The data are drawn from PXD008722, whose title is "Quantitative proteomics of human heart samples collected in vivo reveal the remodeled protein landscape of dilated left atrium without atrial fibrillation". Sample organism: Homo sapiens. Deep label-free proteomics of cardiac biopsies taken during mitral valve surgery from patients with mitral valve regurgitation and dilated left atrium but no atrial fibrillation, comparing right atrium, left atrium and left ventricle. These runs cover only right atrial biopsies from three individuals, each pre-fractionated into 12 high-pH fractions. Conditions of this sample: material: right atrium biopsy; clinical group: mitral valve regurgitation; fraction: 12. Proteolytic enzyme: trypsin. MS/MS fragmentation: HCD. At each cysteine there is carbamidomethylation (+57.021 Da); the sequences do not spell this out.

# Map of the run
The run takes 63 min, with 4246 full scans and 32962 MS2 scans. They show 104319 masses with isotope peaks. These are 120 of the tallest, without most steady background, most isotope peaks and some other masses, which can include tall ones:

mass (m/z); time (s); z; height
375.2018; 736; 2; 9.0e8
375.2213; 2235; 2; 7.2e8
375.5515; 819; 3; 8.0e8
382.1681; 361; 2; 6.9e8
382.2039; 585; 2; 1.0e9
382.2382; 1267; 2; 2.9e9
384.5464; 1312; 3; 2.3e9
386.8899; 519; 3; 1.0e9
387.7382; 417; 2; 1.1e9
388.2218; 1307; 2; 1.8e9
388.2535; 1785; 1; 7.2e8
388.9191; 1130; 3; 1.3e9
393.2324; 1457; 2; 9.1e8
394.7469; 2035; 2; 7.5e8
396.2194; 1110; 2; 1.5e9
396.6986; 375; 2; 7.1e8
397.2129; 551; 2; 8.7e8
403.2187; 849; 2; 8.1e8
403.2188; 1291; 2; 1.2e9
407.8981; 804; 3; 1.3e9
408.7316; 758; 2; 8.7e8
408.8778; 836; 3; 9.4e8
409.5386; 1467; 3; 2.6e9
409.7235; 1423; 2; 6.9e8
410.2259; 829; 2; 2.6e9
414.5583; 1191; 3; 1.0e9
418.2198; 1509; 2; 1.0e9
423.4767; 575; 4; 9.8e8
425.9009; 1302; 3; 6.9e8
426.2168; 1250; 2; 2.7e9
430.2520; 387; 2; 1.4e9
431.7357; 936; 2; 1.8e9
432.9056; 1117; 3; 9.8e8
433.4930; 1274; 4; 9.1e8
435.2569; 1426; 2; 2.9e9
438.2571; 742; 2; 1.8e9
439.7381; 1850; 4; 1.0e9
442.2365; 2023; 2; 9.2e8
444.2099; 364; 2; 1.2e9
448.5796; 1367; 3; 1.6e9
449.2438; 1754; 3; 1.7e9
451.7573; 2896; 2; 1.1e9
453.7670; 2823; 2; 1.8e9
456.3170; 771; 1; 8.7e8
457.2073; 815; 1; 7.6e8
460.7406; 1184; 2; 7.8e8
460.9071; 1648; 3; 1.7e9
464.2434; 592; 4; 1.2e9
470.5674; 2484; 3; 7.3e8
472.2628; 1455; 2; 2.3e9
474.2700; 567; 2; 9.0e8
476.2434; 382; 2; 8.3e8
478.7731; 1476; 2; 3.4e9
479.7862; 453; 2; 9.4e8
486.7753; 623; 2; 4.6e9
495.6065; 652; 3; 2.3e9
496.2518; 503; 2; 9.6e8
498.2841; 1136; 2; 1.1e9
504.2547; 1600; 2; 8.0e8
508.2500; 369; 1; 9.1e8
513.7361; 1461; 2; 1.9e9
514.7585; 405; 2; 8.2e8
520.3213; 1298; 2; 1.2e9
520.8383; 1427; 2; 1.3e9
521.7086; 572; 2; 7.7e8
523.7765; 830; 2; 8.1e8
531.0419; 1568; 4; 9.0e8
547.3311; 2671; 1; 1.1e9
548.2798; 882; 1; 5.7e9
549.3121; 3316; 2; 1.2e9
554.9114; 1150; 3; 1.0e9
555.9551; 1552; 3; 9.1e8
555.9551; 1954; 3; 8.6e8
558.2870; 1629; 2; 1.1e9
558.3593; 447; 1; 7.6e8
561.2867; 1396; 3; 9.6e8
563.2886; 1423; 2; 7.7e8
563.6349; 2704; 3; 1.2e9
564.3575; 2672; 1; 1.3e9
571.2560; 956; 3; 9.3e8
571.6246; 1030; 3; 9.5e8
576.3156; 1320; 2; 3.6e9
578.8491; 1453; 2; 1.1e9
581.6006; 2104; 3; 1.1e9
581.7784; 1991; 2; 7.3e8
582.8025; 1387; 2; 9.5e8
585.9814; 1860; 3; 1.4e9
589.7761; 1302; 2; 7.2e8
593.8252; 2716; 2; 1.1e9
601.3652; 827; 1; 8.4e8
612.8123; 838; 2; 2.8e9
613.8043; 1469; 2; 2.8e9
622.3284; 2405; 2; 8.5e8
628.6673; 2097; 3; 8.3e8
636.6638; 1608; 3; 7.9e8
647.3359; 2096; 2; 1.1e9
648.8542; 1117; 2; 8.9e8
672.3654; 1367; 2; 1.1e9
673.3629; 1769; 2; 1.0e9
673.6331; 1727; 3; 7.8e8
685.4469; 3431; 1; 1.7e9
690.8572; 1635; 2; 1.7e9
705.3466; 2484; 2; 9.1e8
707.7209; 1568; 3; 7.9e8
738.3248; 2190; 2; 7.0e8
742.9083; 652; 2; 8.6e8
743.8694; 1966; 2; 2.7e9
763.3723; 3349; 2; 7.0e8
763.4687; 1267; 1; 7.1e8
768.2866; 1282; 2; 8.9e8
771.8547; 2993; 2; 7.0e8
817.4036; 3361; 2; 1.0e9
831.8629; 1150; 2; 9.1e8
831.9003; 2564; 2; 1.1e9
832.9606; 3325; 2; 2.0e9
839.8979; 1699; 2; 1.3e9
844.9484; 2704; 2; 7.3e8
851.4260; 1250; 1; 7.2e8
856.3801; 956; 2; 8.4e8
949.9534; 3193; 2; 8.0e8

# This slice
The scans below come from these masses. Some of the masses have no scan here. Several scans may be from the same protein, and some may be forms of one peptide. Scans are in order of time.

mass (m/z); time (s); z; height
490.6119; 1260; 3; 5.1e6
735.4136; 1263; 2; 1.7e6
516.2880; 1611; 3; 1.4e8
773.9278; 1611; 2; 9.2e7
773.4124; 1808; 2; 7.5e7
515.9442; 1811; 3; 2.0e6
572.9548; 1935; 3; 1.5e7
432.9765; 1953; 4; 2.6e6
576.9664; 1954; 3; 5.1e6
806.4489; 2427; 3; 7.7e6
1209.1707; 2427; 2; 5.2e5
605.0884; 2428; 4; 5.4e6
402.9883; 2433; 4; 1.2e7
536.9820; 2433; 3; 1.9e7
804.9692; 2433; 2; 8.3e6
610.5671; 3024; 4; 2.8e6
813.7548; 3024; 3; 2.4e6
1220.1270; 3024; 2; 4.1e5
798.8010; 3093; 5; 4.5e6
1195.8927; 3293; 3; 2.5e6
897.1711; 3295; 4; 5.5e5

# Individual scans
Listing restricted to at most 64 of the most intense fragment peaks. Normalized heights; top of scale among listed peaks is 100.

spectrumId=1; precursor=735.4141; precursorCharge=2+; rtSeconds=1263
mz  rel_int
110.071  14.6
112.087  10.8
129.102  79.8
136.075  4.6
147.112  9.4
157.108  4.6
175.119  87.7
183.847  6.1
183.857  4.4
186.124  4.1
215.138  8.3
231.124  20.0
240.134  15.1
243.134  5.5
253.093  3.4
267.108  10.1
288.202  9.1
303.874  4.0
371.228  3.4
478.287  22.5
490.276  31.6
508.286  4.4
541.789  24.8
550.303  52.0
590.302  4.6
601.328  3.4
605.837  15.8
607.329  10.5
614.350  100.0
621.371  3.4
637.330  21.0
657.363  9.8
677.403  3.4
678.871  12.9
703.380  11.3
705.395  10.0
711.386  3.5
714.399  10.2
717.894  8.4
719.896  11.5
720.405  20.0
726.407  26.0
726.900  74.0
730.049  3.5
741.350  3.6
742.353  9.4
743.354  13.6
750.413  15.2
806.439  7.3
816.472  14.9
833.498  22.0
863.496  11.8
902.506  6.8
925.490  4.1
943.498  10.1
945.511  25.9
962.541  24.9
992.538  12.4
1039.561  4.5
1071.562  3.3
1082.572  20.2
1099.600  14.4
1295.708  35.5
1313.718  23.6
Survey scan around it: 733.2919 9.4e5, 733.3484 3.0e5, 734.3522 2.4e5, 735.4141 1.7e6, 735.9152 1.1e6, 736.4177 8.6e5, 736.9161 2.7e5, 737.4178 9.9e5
Ion assignments: 175.12 -> y1; 478.29 -> y3; 607.33 -> y4; 833.50 -> y6; 962.54 -> y7; 1099.60 -> y8; 550.30 -> y8++; 614.35 -> y9++; 678.87 -> y10++; 243.13 -> b2; 371.23 -> b3; 508.29 -> b4; 637.33 -> b5; 750.41 -> b6; 863.50 -> b7; 992.54 -> b8; 1295.71 -> b10; 157.11 -> y1-H2O; 590.30 -> y4-NH3; 703.38 -> y5-NH3; 816.47 -> y6-NH3; 945.51 -> y7-NH3; 1082.57 -> y8-NH3; 541.79 -> y8-NH3++; 605.84 -> y9-NH3++; 490.28 -> b4-H2O; 215.14 -> a2; 726.41 -> precursor-H2O++; 726.90 -> precursor-NH3++; 267.11 -> int. HE; 110.07 -> imm. H; 112.09 -> imm. R-NH3
Candidates, best first:
1. LEKHELIEFRR (confident, 99%)
Protein: Clathrin heavy chain 1 (CLTC, Q00610)

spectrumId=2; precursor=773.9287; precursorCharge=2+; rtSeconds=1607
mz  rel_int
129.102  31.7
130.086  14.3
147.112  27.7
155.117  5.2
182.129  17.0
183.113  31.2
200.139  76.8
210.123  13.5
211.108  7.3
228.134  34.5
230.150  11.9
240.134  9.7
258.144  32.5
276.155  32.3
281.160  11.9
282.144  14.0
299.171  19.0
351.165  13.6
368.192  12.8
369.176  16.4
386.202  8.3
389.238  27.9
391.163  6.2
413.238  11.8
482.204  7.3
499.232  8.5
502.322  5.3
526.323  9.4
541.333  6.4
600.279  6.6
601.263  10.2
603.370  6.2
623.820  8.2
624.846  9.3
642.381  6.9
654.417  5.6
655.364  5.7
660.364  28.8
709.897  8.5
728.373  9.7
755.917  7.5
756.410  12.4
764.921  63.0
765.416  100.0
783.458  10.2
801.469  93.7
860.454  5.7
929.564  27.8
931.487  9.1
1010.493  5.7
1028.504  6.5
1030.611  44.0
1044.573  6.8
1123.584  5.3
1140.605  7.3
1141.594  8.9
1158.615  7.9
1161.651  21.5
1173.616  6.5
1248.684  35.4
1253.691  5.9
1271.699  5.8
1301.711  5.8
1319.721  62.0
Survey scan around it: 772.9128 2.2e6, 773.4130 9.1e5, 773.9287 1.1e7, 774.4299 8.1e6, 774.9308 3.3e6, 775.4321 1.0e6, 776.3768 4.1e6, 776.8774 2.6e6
Ion assignments: 147.11 -> y1; 276.16 -> y2; 389.24 -> y3; 502.32 -> y4; 603.37 -> y5; 801.47 -> y7; 929.56 -> y8; 1030.61 -> y9; 1161.65 -> y10; 1248.68 -> y11; 624.85 -> y11++; 1319.72 -> y12; 660.36 -> y12++; 709.90 -> y13++; 228.13 -> b2; 299.17 -> b3; 386.20 -> b4; 1158.62 -> b11; 1271.70 -> b12; 129.10 -> y1-H2O; 130.09 -> y1-NH3; 258.14 -> y2-H2O; 783.46 -> y7-H2O; 1301.71 -> y12-H2O; 210.12 -> b2-H2O; 211.11 -> b2-NH3; 281.16 -> b3-H2O; 282.14 -> b3-NH3; 368.19 -> b4-H2O; 369.18 -> b4-NH3; 499.23 -> b5-H2O; 600.28 -> b6-H2O; 601.26 -> b6-NH3; 728.37 -> b7-H2O; 1028.50 -> b10-NH3; 1140.61 -> b11-H2O; 1141.59 -> b11-NH3; 1253.69 -> b12-H2O; 200.14 -> a2; 764.92 -> precursor-H2O++; 765.42 -> precursor-NH3++; 230.15 -> int. TK; 391.16 -> int. ASMT; 413.24 -> int. PTTI; 526.32 -> int. PTTII; 655.36 -> int. PTTIIE
Candidates, best first:
1. QVASMTKPTTIIEK (confident, 99%)
Protein: Fatty acid-binding protein, heart (FABP3, P05413)

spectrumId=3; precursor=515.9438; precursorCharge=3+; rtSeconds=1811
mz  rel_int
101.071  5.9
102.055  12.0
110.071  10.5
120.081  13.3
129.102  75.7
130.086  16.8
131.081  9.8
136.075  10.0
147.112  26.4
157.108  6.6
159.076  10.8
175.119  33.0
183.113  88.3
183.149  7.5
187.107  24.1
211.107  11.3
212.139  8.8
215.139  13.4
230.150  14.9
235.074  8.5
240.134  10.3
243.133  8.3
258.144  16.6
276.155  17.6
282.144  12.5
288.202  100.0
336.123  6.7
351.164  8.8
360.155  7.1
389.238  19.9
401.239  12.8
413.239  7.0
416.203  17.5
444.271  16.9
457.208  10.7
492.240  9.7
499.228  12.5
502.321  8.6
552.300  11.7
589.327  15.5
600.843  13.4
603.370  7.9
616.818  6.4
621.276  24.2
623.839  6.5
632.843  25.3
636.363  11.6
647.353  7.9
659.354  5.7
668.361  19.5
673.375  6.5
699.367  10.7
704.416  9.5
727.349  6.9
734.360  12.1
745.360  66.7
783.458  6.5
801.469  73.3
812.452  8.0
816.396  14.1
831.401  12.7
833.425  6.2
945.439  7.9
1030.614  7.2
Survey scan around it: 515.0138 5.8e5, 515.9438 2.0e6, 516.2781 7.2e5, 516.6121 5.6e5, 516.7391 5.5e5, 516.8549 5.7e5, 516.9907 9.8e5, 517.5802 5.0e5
Compared with scan 2, the neutral mass is about 1.03 Da lighter. Recurring here: scan 2's y1, y2, y3, y4, y5, y7 and y9.
Ion assignments: 147.11 -> y1; 276.16 -> y2; 389.24 -> y3; 502.32 -> y4; 603.37 -> y5; 704.42 -> y6; 801.47 -> y7; 401.24 -> y7++; 1030.61 -> y9; 589.33 -> y10++; 632.84 -> y11++; 668.36 -> y12++; 211.11 -> b2; 282.14 -> b3; 745.36 -> b7; 129.10 -> y1-H2O; 130.09 -> y1-NH3; 258.14 -> y2-H2O; 783.46 -> y7-H2O; 600.84 -> y11-CH4SO++; 623.84 -> y11-H2O++; 636.36 -> y12-CH4SO++; 659.35 -> y12-H2O++; 351.16 -> b4-H2O; 727.35 -> b7-H2O; 183.11 -> a2; 131.08 -> int. AS-CO; 159.08 -> int. AS; 212.14 -> int. TK-H2O; 215.14 -> int. TI; 230.15 -> int. TK; 235.07 -> int. SM[Oxidation]; 243.13 -> int. IE; 336.12 -> int. SM[Oxidation]T; 413.24 -> int. PTTI; 101.07 -> imm. Q; 102.06 -> imm. E
Candidates, best first:
1. [Gln->pyro-Glu]-QVASM[Oxidation]TKPTTIIEK (confident, 99%)
Protein: Fatty acid-binding protein, heart (FABP3, P05413)

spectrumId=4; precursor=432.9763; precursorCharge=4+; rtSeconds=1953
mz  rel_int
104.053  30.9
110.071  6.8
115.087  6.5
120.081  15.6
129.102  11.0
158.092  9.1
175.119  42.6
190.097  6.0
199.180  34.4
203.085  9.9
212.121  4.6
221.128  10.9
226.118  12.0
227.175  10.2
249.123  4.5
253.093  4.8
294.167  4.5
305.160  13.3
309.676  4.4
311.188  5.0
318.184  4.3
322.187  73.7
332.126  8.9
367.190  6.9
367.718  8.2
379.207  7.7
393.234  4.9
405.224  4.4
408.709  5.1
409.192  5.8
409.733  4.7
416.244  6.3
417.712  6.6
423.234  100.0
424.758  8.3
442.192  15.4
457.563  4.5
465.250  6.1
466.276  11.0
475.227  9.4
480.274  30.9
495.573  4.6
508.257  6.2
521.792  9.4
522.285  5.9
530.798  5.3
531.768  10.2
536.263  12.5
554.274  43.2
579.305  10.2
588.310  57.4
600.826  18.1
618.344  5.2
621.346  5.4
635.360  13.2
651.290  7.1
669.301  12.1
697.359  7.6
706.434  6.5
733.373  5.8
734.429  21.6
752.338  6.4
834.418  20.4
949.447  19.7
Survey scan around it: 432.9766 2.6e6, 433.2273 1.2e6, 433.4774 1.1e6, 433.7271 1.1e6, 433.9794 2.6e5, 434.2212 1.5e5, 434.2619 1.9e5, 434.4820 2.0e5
Ion assignments: 175.12 -> y1; 322.19 -> y2; 423.23 -> y3; 212.12 -> y3++; 554.27 -> y4; 669.30 -> y5; 227.18 -> b2; 635.36 -> b5; 318.18 -> b5++; 734.43 -> b6; 367.72 -> b6++; 416.24 -> b7++; 480.27 -> b8++; 530.80 -> b9++; 588.31 -> b10++; 158.09 -> y1-NH3; 305.16 -> y2-NH3; 405.22 -> y3-H2O; 536.26 -> y4-H2O; 651.29 -> y5-H2O; 752.34 -> y6-H2O; 521.79 -> b9-H2O++; 522.29 -> b9-NH3++; 579.31 -> b10-H2O++; 199.18 -> a2; 706.43 -> a6; 221.13 -> int. TF-CO; 226.12 -> int. PQ; 249.12 -> int. TF; 253.09 -> int. DH; 294.17 -> int. HR; 393.23 -> int. HRV; 409.19 -> int. DHR; 442.19 -> int. PQTD; 508.26 -> int. DHRV; 104.05 -> imm. M; 110.07 -> imm. H; 120.08 -> imm. F
Candidates, best first:
1. LLDHRVPQTDMTFR (confident, 99%)
Protein: Apolipoprotein B-100 (APOB, P04114)

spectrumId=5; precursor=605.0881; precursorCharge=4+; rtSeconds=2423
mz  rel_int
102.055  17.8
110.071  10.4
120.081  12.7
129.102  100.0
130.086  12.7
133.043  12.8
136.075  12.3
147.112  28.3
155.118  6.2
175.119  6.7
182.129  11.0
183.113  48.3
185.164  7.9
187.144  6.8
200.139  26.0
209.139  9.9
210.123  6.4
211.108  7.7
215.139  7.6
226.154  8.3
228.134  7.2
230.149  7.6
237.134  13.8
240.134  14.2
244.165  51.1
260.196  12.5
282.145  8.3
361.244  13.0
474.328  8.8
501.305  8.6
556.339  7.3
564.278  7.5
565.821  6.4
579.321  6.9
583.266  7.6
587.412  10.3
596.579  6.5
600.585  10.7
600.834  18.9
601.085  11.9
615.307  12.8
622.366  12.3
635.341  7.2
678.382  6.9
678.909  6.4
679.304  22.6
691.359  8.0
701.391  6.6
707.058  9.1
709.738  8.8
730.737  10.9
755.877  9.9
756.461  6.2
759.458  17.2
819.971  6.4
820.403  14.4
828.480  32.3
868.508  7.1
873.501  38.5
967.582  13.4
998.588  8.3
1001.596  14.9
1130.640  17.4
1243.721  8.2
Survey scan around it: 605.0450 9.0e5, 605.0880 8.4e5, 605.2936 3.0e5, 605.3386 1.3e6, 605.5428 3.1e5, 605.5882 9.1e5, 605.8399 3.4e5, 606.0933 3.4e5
Ion assignments: 147.11 -> y1; 260.20 -> y2; 361.24 -> y3; 474.33 -> y4; 587.41 -> y5; 759.46 -> y7; 873.50 -> y8; 1001.60 -> y9; 501.31 -> y9++; 1130.64 -> y10; 565.82 -> y10++; 1243.72 -> y11; 622.37 -> y11++; 678.91 -> y12++; 828.48 -> y15++; 707.06 -> y19+++; 730.74 -> y20+++; 228.13 -> b2; 129.10 -> y1-H2O; 130.09 -> y1-NH3; 819.97 -> y15-NH3++; 210.12 -> b2-H2O; 211.11 -> b2-NH3; 282.15 -> b3-NH3; 635.34 -> b12-H2O++; 200.14 -> a2; 600.59 -> precursor-H2O++++; 600.83 -> precursor-NH3++++; 187.14 -> int. TI-CO; 215.14 -> int. TI; 226.15 -> int. KP; 230.15 -> int. TK; 102.06 -> imm. E; 601.09 -> precursor-NH3++++ isotope
Candidates, best first:
1. QVASM[Oxidation]TKPTTIIEKNGDILTLK (confident, 99%)
Protein: Fatty acid-binding protein, heart (FABP3, P05413)

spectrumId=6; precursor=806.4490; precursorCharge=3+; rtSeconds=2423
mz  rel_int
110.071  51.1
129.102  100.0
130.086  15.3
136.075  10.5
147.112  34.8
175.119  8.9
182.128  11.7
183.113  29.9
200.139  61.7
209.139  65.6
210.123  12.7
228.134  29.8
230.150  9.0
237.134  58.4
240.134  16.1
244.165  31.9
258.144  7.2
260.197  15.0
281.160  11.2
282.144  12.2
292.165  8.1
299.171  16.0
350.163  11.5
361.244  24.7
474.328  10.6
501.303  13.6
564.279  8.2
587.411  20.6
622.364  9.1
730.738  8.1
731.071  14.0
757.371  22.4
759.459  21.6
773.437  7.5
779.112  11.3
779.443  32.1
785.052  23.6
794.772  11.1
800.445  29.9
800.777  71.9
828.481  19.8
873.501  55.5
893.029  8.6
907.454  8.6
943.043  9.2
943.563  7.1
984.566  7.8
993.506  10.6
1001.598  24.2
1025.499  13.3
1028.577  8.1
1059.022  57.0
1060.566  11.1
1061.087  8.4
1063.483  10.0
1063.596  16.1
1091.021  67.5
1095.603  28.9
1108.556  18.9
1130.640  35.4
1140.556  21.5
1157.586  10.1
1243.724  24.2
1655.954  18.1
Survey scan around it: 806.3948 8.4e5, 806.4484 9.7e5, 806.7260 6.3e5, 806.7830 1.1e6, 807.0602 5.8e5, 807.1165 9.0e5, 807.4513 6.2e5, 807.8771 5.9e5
Same neutral mass as scan 5, in a different charge state and at about the same time. The peaks in common include that scan's y8, y9, y9++, y10, y11, y11++, y15++ and y20+++.
Ion assignments: 147.11 -> y1; 260.20 -> y2; 361.24 -> y3; 474.33 -> y4; 587.41 -> y5; 759.46 -> y7; 873.50 -> y8; 1001.60 -> y9; 501.30 -> y9++; 1130.64 -> y10; 1243.72 -> y11; 622.36 -> y11++; 1655.95 -> y15; 828.48 -> y15++; 1095.60 -> y20++; 730.74 -> y20+++; 228.13 -> b2; 299.17 -> b3; 129.10 -> y1-H2O; 130.09 -> y1-NH3; 984.57 -> y9-NH3; 210.12 -> b2-H2O; 281.16 -> b3-H2O; 282.14 -> b3-NH3; 1157.59 -> b11-NH3; 907.45 -> b17-NH3++; 200.14 -> a2; 800.45 -> precursor-H2O+++; 800.78 -> precursor-NH3+++; 230.15 -> int. TK; 240.13 -> int. EK-H2O; 258.14 -> int. EK; 731.07 -> y20+++ isotope
Candidates, best first:
1. QVASM[Oxidation]TKPTTIIEKNGDILTLK (confident, 99%)
Protein: Fatty acid-binding protein, heart (FABP3, P05413)

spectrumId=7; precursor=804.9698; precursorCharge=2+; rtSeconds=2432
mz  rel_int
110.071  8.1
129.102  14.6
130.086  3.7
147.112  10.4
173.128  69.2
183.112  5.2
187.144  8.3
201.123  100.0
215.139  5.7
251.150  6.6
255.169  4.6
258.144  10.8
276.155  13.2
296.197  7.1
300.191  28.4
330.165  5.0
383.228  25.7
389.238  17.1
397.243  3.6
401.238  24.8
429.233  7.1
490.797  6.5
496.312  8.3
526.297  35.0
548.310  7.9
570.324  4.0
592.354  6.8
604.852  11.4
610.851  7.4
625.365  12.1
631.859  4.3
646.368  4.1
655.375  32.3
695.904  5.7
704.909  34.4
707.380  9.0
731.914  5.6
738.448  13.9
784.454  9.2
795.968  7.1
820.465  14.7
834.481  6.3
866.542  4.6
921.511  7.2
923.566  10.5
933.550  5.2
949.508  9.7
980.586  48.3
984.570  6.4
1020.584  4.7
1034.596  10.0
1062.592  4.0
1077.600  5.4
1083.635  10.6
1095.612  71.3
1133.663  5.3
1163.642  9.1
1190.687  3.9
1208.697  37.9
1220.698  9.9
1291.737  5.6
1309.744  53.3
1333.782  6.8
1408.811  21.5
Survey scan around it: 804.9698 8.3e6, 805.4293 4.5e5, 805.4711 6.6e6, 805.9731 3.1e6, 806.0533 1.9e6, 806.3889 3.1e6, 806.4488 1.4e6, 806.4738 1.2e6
Ion assignments: 147.11 -> y1; 276.16 -> y2; 389.24 -> y3; 526.30 -> y4; 625.37 -> y5; 738.45 -> y6; 866.54 -> y7; 923.57 -> y8; 980.59 -> y9; 490.80 -> y9++; 1095.61 -> y10; 548.31 -> y10++; 1208.70 -> y11; 604.85 -> y11++; 1309.74 -> y12; 655.38 -> y12++; 1408.81 -> y13; 704.91 -> y13++; 201.12 -> b2; 300.19 -> b3; 401.24 -> b4; 984.57 -> b10; 1083.64 -> b11; 1220.70 -> b12; 610.85 -> b12++; 1333.78 -> b13; 731.91 -> b14++; 129.10 -> y1-H2O; 130.09 -> y1-NH3; 258.14 -> y2-H2O; 1077.60 -> y10-H2O; 1190.69 -> y11-H2O; 1291.74 -> y12-H2O; 646.37 -> y12-H2O++; 695.90 -> y13-H2O++; 183.11 -> b2-H2O; 383.23 -> b4-H2O; 496.31 -> b5-H2O; 173.13 -> a2; 795.97 -> precursor-H2O++; 187.14 -> int. TL-CO; 215.14 -> int. TL; 251.15 -> int. HL; 330.17 -> int. TLD; 429.23 -> int. VTLD; 110.07 -> imm. H
Candidates, best first:
1. SIVTLDGGKLVHLQ[Deamidated]K (confident, 99%)
Protein: Fatty acid-binding protein, heart (FABP3, P05413)

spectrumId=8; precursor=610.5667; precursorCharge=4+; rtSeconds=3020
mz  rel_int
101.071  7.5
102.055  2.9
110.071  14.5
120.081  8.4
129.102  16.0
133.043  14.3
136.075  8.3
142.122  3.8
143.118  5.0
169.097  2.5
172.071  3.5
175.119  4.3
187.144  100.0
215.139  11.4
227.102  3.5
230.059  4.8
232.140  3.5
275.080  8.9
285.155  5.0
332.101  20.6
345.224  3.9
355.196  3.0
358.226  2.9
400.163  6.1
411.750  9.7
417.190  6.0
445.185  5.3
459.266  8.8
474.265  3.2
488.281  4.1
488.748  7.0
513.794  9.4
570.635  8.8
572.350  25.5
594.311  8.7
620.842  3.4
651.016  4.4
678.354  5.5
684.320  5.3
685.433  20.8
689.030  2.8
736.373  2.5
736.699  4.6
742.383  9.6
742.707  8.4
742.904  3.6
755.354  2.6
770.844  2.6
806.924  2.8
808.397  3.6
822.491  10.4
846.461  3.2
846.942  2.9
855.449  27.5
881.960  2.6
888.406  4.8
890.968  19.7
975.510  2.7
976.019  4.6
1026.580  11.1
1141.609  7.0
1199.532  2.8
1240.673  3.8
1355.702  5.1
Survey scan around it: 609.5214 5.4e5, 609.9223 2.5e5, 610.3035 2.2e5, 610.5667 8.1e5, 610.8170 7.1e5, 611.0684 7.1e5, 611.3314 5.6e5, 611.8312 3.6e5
Ion assignments: 175.12 -> y1; 232.14 -> y2; 345.22 -> y3; 459.27 -> y4; 572.35 -> y5; 685.43 -> y6; 822.49 -> y7; 411.75 -> y7++; 1026.58 -> y9; 513.79 -> y9++; 1141.61 -> y10; 1240.67 -> y11; 620.84 -> y11++; 1355.70 -> y12; 678.35 -> y12++; 806.92 -> y14++; 855.45 -> y15++; 570.64 -> y15+++; 890.97 -> y16++; 594.31 -> y16+++; 976.02 -> y18++; 651.02 -> y18+++; 689.03 -> y19+++; 215.14 -> b2; 846.94 -> y15-NH3++; 881.96 -> y16-H2O++; 187.14 -> a2; 169.10 -> int. AP; 172.07 -> int. NG; 227.10 -> int. PE; 275.08 -> int. CN; 285.16 -> int. NGI; 332.10 -> int. CNG; 355.20 -> int. PEK; 445.19 -> int. ICNG; 684.32 -> int. PEKDVD; 102.06 -> imm. E; 110.07 -> imm. H; 120.08 -> imm. F; 133.04 -> imm. C(cam)
Candidates, best first:
1. TICNGIAPEKDVDGFHIINIGR (confident, 99%)
Protein: Bifunctional methylenetetrahydrofolate dehydrogenase/cyclohydrolase 2, mitochondrial (MTHFD2L, Q9H903)

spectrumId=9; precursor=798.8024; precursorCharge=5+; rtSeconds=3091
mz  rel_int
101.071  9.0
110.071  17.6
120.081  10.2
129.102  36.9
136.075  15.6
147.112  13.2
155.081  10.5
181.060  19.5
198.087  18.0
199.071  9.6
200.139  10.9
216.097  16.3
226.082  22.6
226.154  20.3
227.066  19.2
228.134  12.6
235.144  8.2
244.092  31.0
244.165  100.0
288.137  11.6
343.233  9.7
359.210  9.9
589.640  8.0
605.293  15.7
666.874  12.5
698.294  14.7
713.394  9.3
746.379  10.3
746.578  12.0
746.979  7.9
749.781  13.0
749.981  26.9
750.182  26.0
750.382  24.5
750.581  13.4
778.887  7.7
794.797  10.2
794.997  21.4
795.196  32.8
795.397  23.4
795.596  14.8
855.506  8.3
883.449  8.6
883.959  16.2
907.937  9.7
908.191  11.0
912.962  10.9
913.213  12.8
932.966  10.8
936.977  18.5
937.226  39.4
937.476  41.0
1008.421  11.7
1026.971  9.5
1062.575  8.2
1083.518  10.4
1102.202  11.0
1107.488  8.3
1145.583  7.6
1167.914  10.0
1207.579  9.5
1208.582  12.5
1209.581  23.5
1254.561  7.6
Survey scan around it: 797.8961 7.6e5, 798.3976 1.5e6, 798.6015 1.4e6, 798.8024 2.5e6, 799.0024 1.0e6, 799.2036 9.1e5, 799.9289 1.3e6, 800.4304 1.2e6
Ion assignments: 147.11 -> y1; 244.17 -> y2; 343.23 -> y3; 855.51 -> y7; 666.87 -> y12++; 1062.58 -> y18++; 749.78 -> y32^5; 244.09 -> b2; 129.10 -> y1-H2O; 226.15 -> y2-H2O; 226.08 -> b2-H2O; 227.07 -> b2-NH3; 101.07 -> a1; 216.10 -> a2; 794.80 -> precursor-H2O^5; 795.00 -> precursor-NH3^5; 110.07 -> imm. H; 120.08 -> imm. F; 136.08 -> imm. Y; 749.98 -> y32^5 isotope; 750.18 -> y32^5 2nd isotope; 750.38 -> y32^5 3rd isotope; 795.20 -> precursor-NH3^5 isotope; 795.40 -> precursor-NH3^5 2nd isotope; 795.60 -> precursor-NH3^5 3rd isotope
Candidates, best first:
1. QDPGTELLHCENEDLICFKDIKPAATHHYLVVPK at M+2 (tentative, 55%)
Protein: Adenosine 5'-monophosphoramidase HINT3 (HINT3, Q9NQE9), if the peptide is right

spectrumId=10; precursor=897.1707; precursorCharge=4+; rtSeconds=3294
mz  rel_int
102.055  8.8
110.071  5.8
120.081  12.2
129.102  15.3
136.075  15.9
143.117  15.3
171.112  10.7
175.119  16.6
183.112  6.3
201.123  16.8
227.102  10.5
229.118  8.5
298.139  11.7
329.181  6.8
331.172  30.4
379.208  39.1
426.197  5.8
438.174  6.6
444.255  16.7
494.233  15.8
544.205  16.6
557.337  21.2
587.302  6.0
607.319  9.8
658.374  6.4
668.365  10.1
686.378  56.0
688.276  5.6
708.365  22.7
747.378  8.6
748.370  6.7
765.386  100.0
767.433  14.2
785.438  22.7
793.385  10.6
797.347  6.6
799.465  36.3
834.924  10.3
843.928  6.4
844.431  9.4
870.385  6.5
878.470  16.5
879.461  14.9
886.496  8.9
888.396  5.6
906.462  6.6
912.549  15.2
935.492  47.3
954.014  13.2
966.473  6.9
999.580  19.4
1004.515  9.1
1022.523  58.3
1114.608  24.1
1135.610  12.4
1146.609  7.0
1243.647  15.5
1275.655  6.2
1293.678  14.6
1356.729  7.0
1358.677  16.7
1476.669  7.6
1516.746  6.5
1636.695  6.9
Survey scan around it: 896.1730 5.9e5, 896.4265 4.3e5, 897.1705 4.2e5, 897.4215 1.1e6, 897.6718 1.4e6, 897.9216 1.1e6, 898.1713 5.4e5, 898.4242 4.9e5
Ion assignments: 175.12 -> y1; 379.21 -> y3; 494.23 -> y4; 607.32 -> y5; 708.37 -> y6; 765.39 -> y7; 878.47 -> y8; 935.49 -> y9; 1022.52 -> y10; 1135.61 -> y11; 1293.68 -> y13; 229.12 -> b2; 587.30 -> b5; 785.44 -> b7; 1476.67 -> b14; 1636.70 -> b15; 747.38 -> y7-H2O; 1004.52 -> y10-H2O; 1275.66 -> y13-H2O; 966.47 -> y19-H2O++; 668.37 -> b6-H2O; 767.43 -> b7-H2O; 102.06 -> a1; 201.12 -> a2; 143.12 -> int. LG-CO; 171.11 -> int. LG; 227.10 -> int. PE; 298.14 -> int. PEA; 329.18 -> int. GIGT; 544.21 -> int. PEAMD; 120.08 -> imm. F
Candidates, best first:
1. EVTKEVVTSEDGSDCPEAMDLGTLSGIGTLDGFR (confident, 99%)
Protein: Fibrinogen alpha chain (FGA, P02671)

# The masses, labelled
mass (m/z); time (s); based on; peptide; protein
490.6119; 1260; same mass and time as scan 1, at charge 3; LEKHELIEFRR; CLTC
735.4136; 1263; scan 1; LEKHELIEFRR; CLTC
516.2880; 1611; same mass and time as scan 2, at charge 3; QVASMTKPTTIIEK; FABP3
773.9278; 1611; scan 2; QVASMTKPTTIIEK; FABP3
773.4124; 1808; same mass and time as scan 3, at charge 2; [Gln->pyro-Glu]-QVASM[Oxidation]TKPTTIIEK; FABP3
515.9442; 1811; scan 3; [Gln->pyro-Glu]-QVASM[Oxidation]TKPTTIIEK; FABP3
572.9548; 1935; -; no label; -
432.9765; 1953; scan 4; LLDHRVPQTDMTFR; APOB
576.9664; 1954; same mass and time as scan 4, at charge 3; LLDHRVPQTDMTFR; APOB
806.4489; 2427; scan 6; QVASM[Oxidation]TKPTTIIEKNGDILTLK; FABP3
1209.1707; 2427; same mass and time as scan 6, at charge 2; QVASM[Oxidation]TKPTTIIEKNGDILTLK; FABP3
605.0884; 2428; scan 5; QVASM[Oxidation]TKPTTIIEKNGDILTLK; FABP3
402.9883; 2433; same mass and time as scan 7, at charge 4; SIVTLDGGKLVHLQ[Deamidated]K; FABP3
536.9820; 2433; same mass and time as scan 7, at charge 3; SIVTLDGGKLVHLQ[Deamidated]K; FABP3
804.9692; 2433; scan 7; SIVTLDGGKLVHLQ[Deamidated]K; FABP3
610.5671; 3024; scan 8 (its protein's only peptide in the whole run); TICNGIAPEKDVDGFHIINIGR; MTHFD2L (rests on one peptide)
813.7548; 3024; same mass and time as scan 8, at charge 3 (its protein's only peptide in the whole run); TICNGIAPEKDVDGFHIINIGR; MTHFD2L (rests on one peptide)
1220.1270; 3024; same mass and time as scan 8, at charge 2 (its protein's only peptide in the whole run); TICNGIAPEKDVDGFHIINIGR; MTHFD2L (rests on one peptide)
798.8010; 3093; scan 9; QDPGTELLHCENEDLICFKDIKPAATHHYLVVPK at M+2 (uncertain); HINT3, if the peptide is right
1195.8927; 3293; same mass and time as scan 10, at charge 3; EVTKEVVTSEDGSDCPEAMDLGTLSGIGTLDGFR; FGA
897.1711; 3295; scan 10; EVTKEVVTSEDGSDCPEAMDLGTLSGIGTLDGFR; FGA

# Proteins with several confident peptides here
- Scans 2, 3, 5, 6 and 7: 3 peptides of Fatty acid-binding protein, heart (FABP3, P05413). These scans cover residues 32-53 and 83-97 of its 133 residues.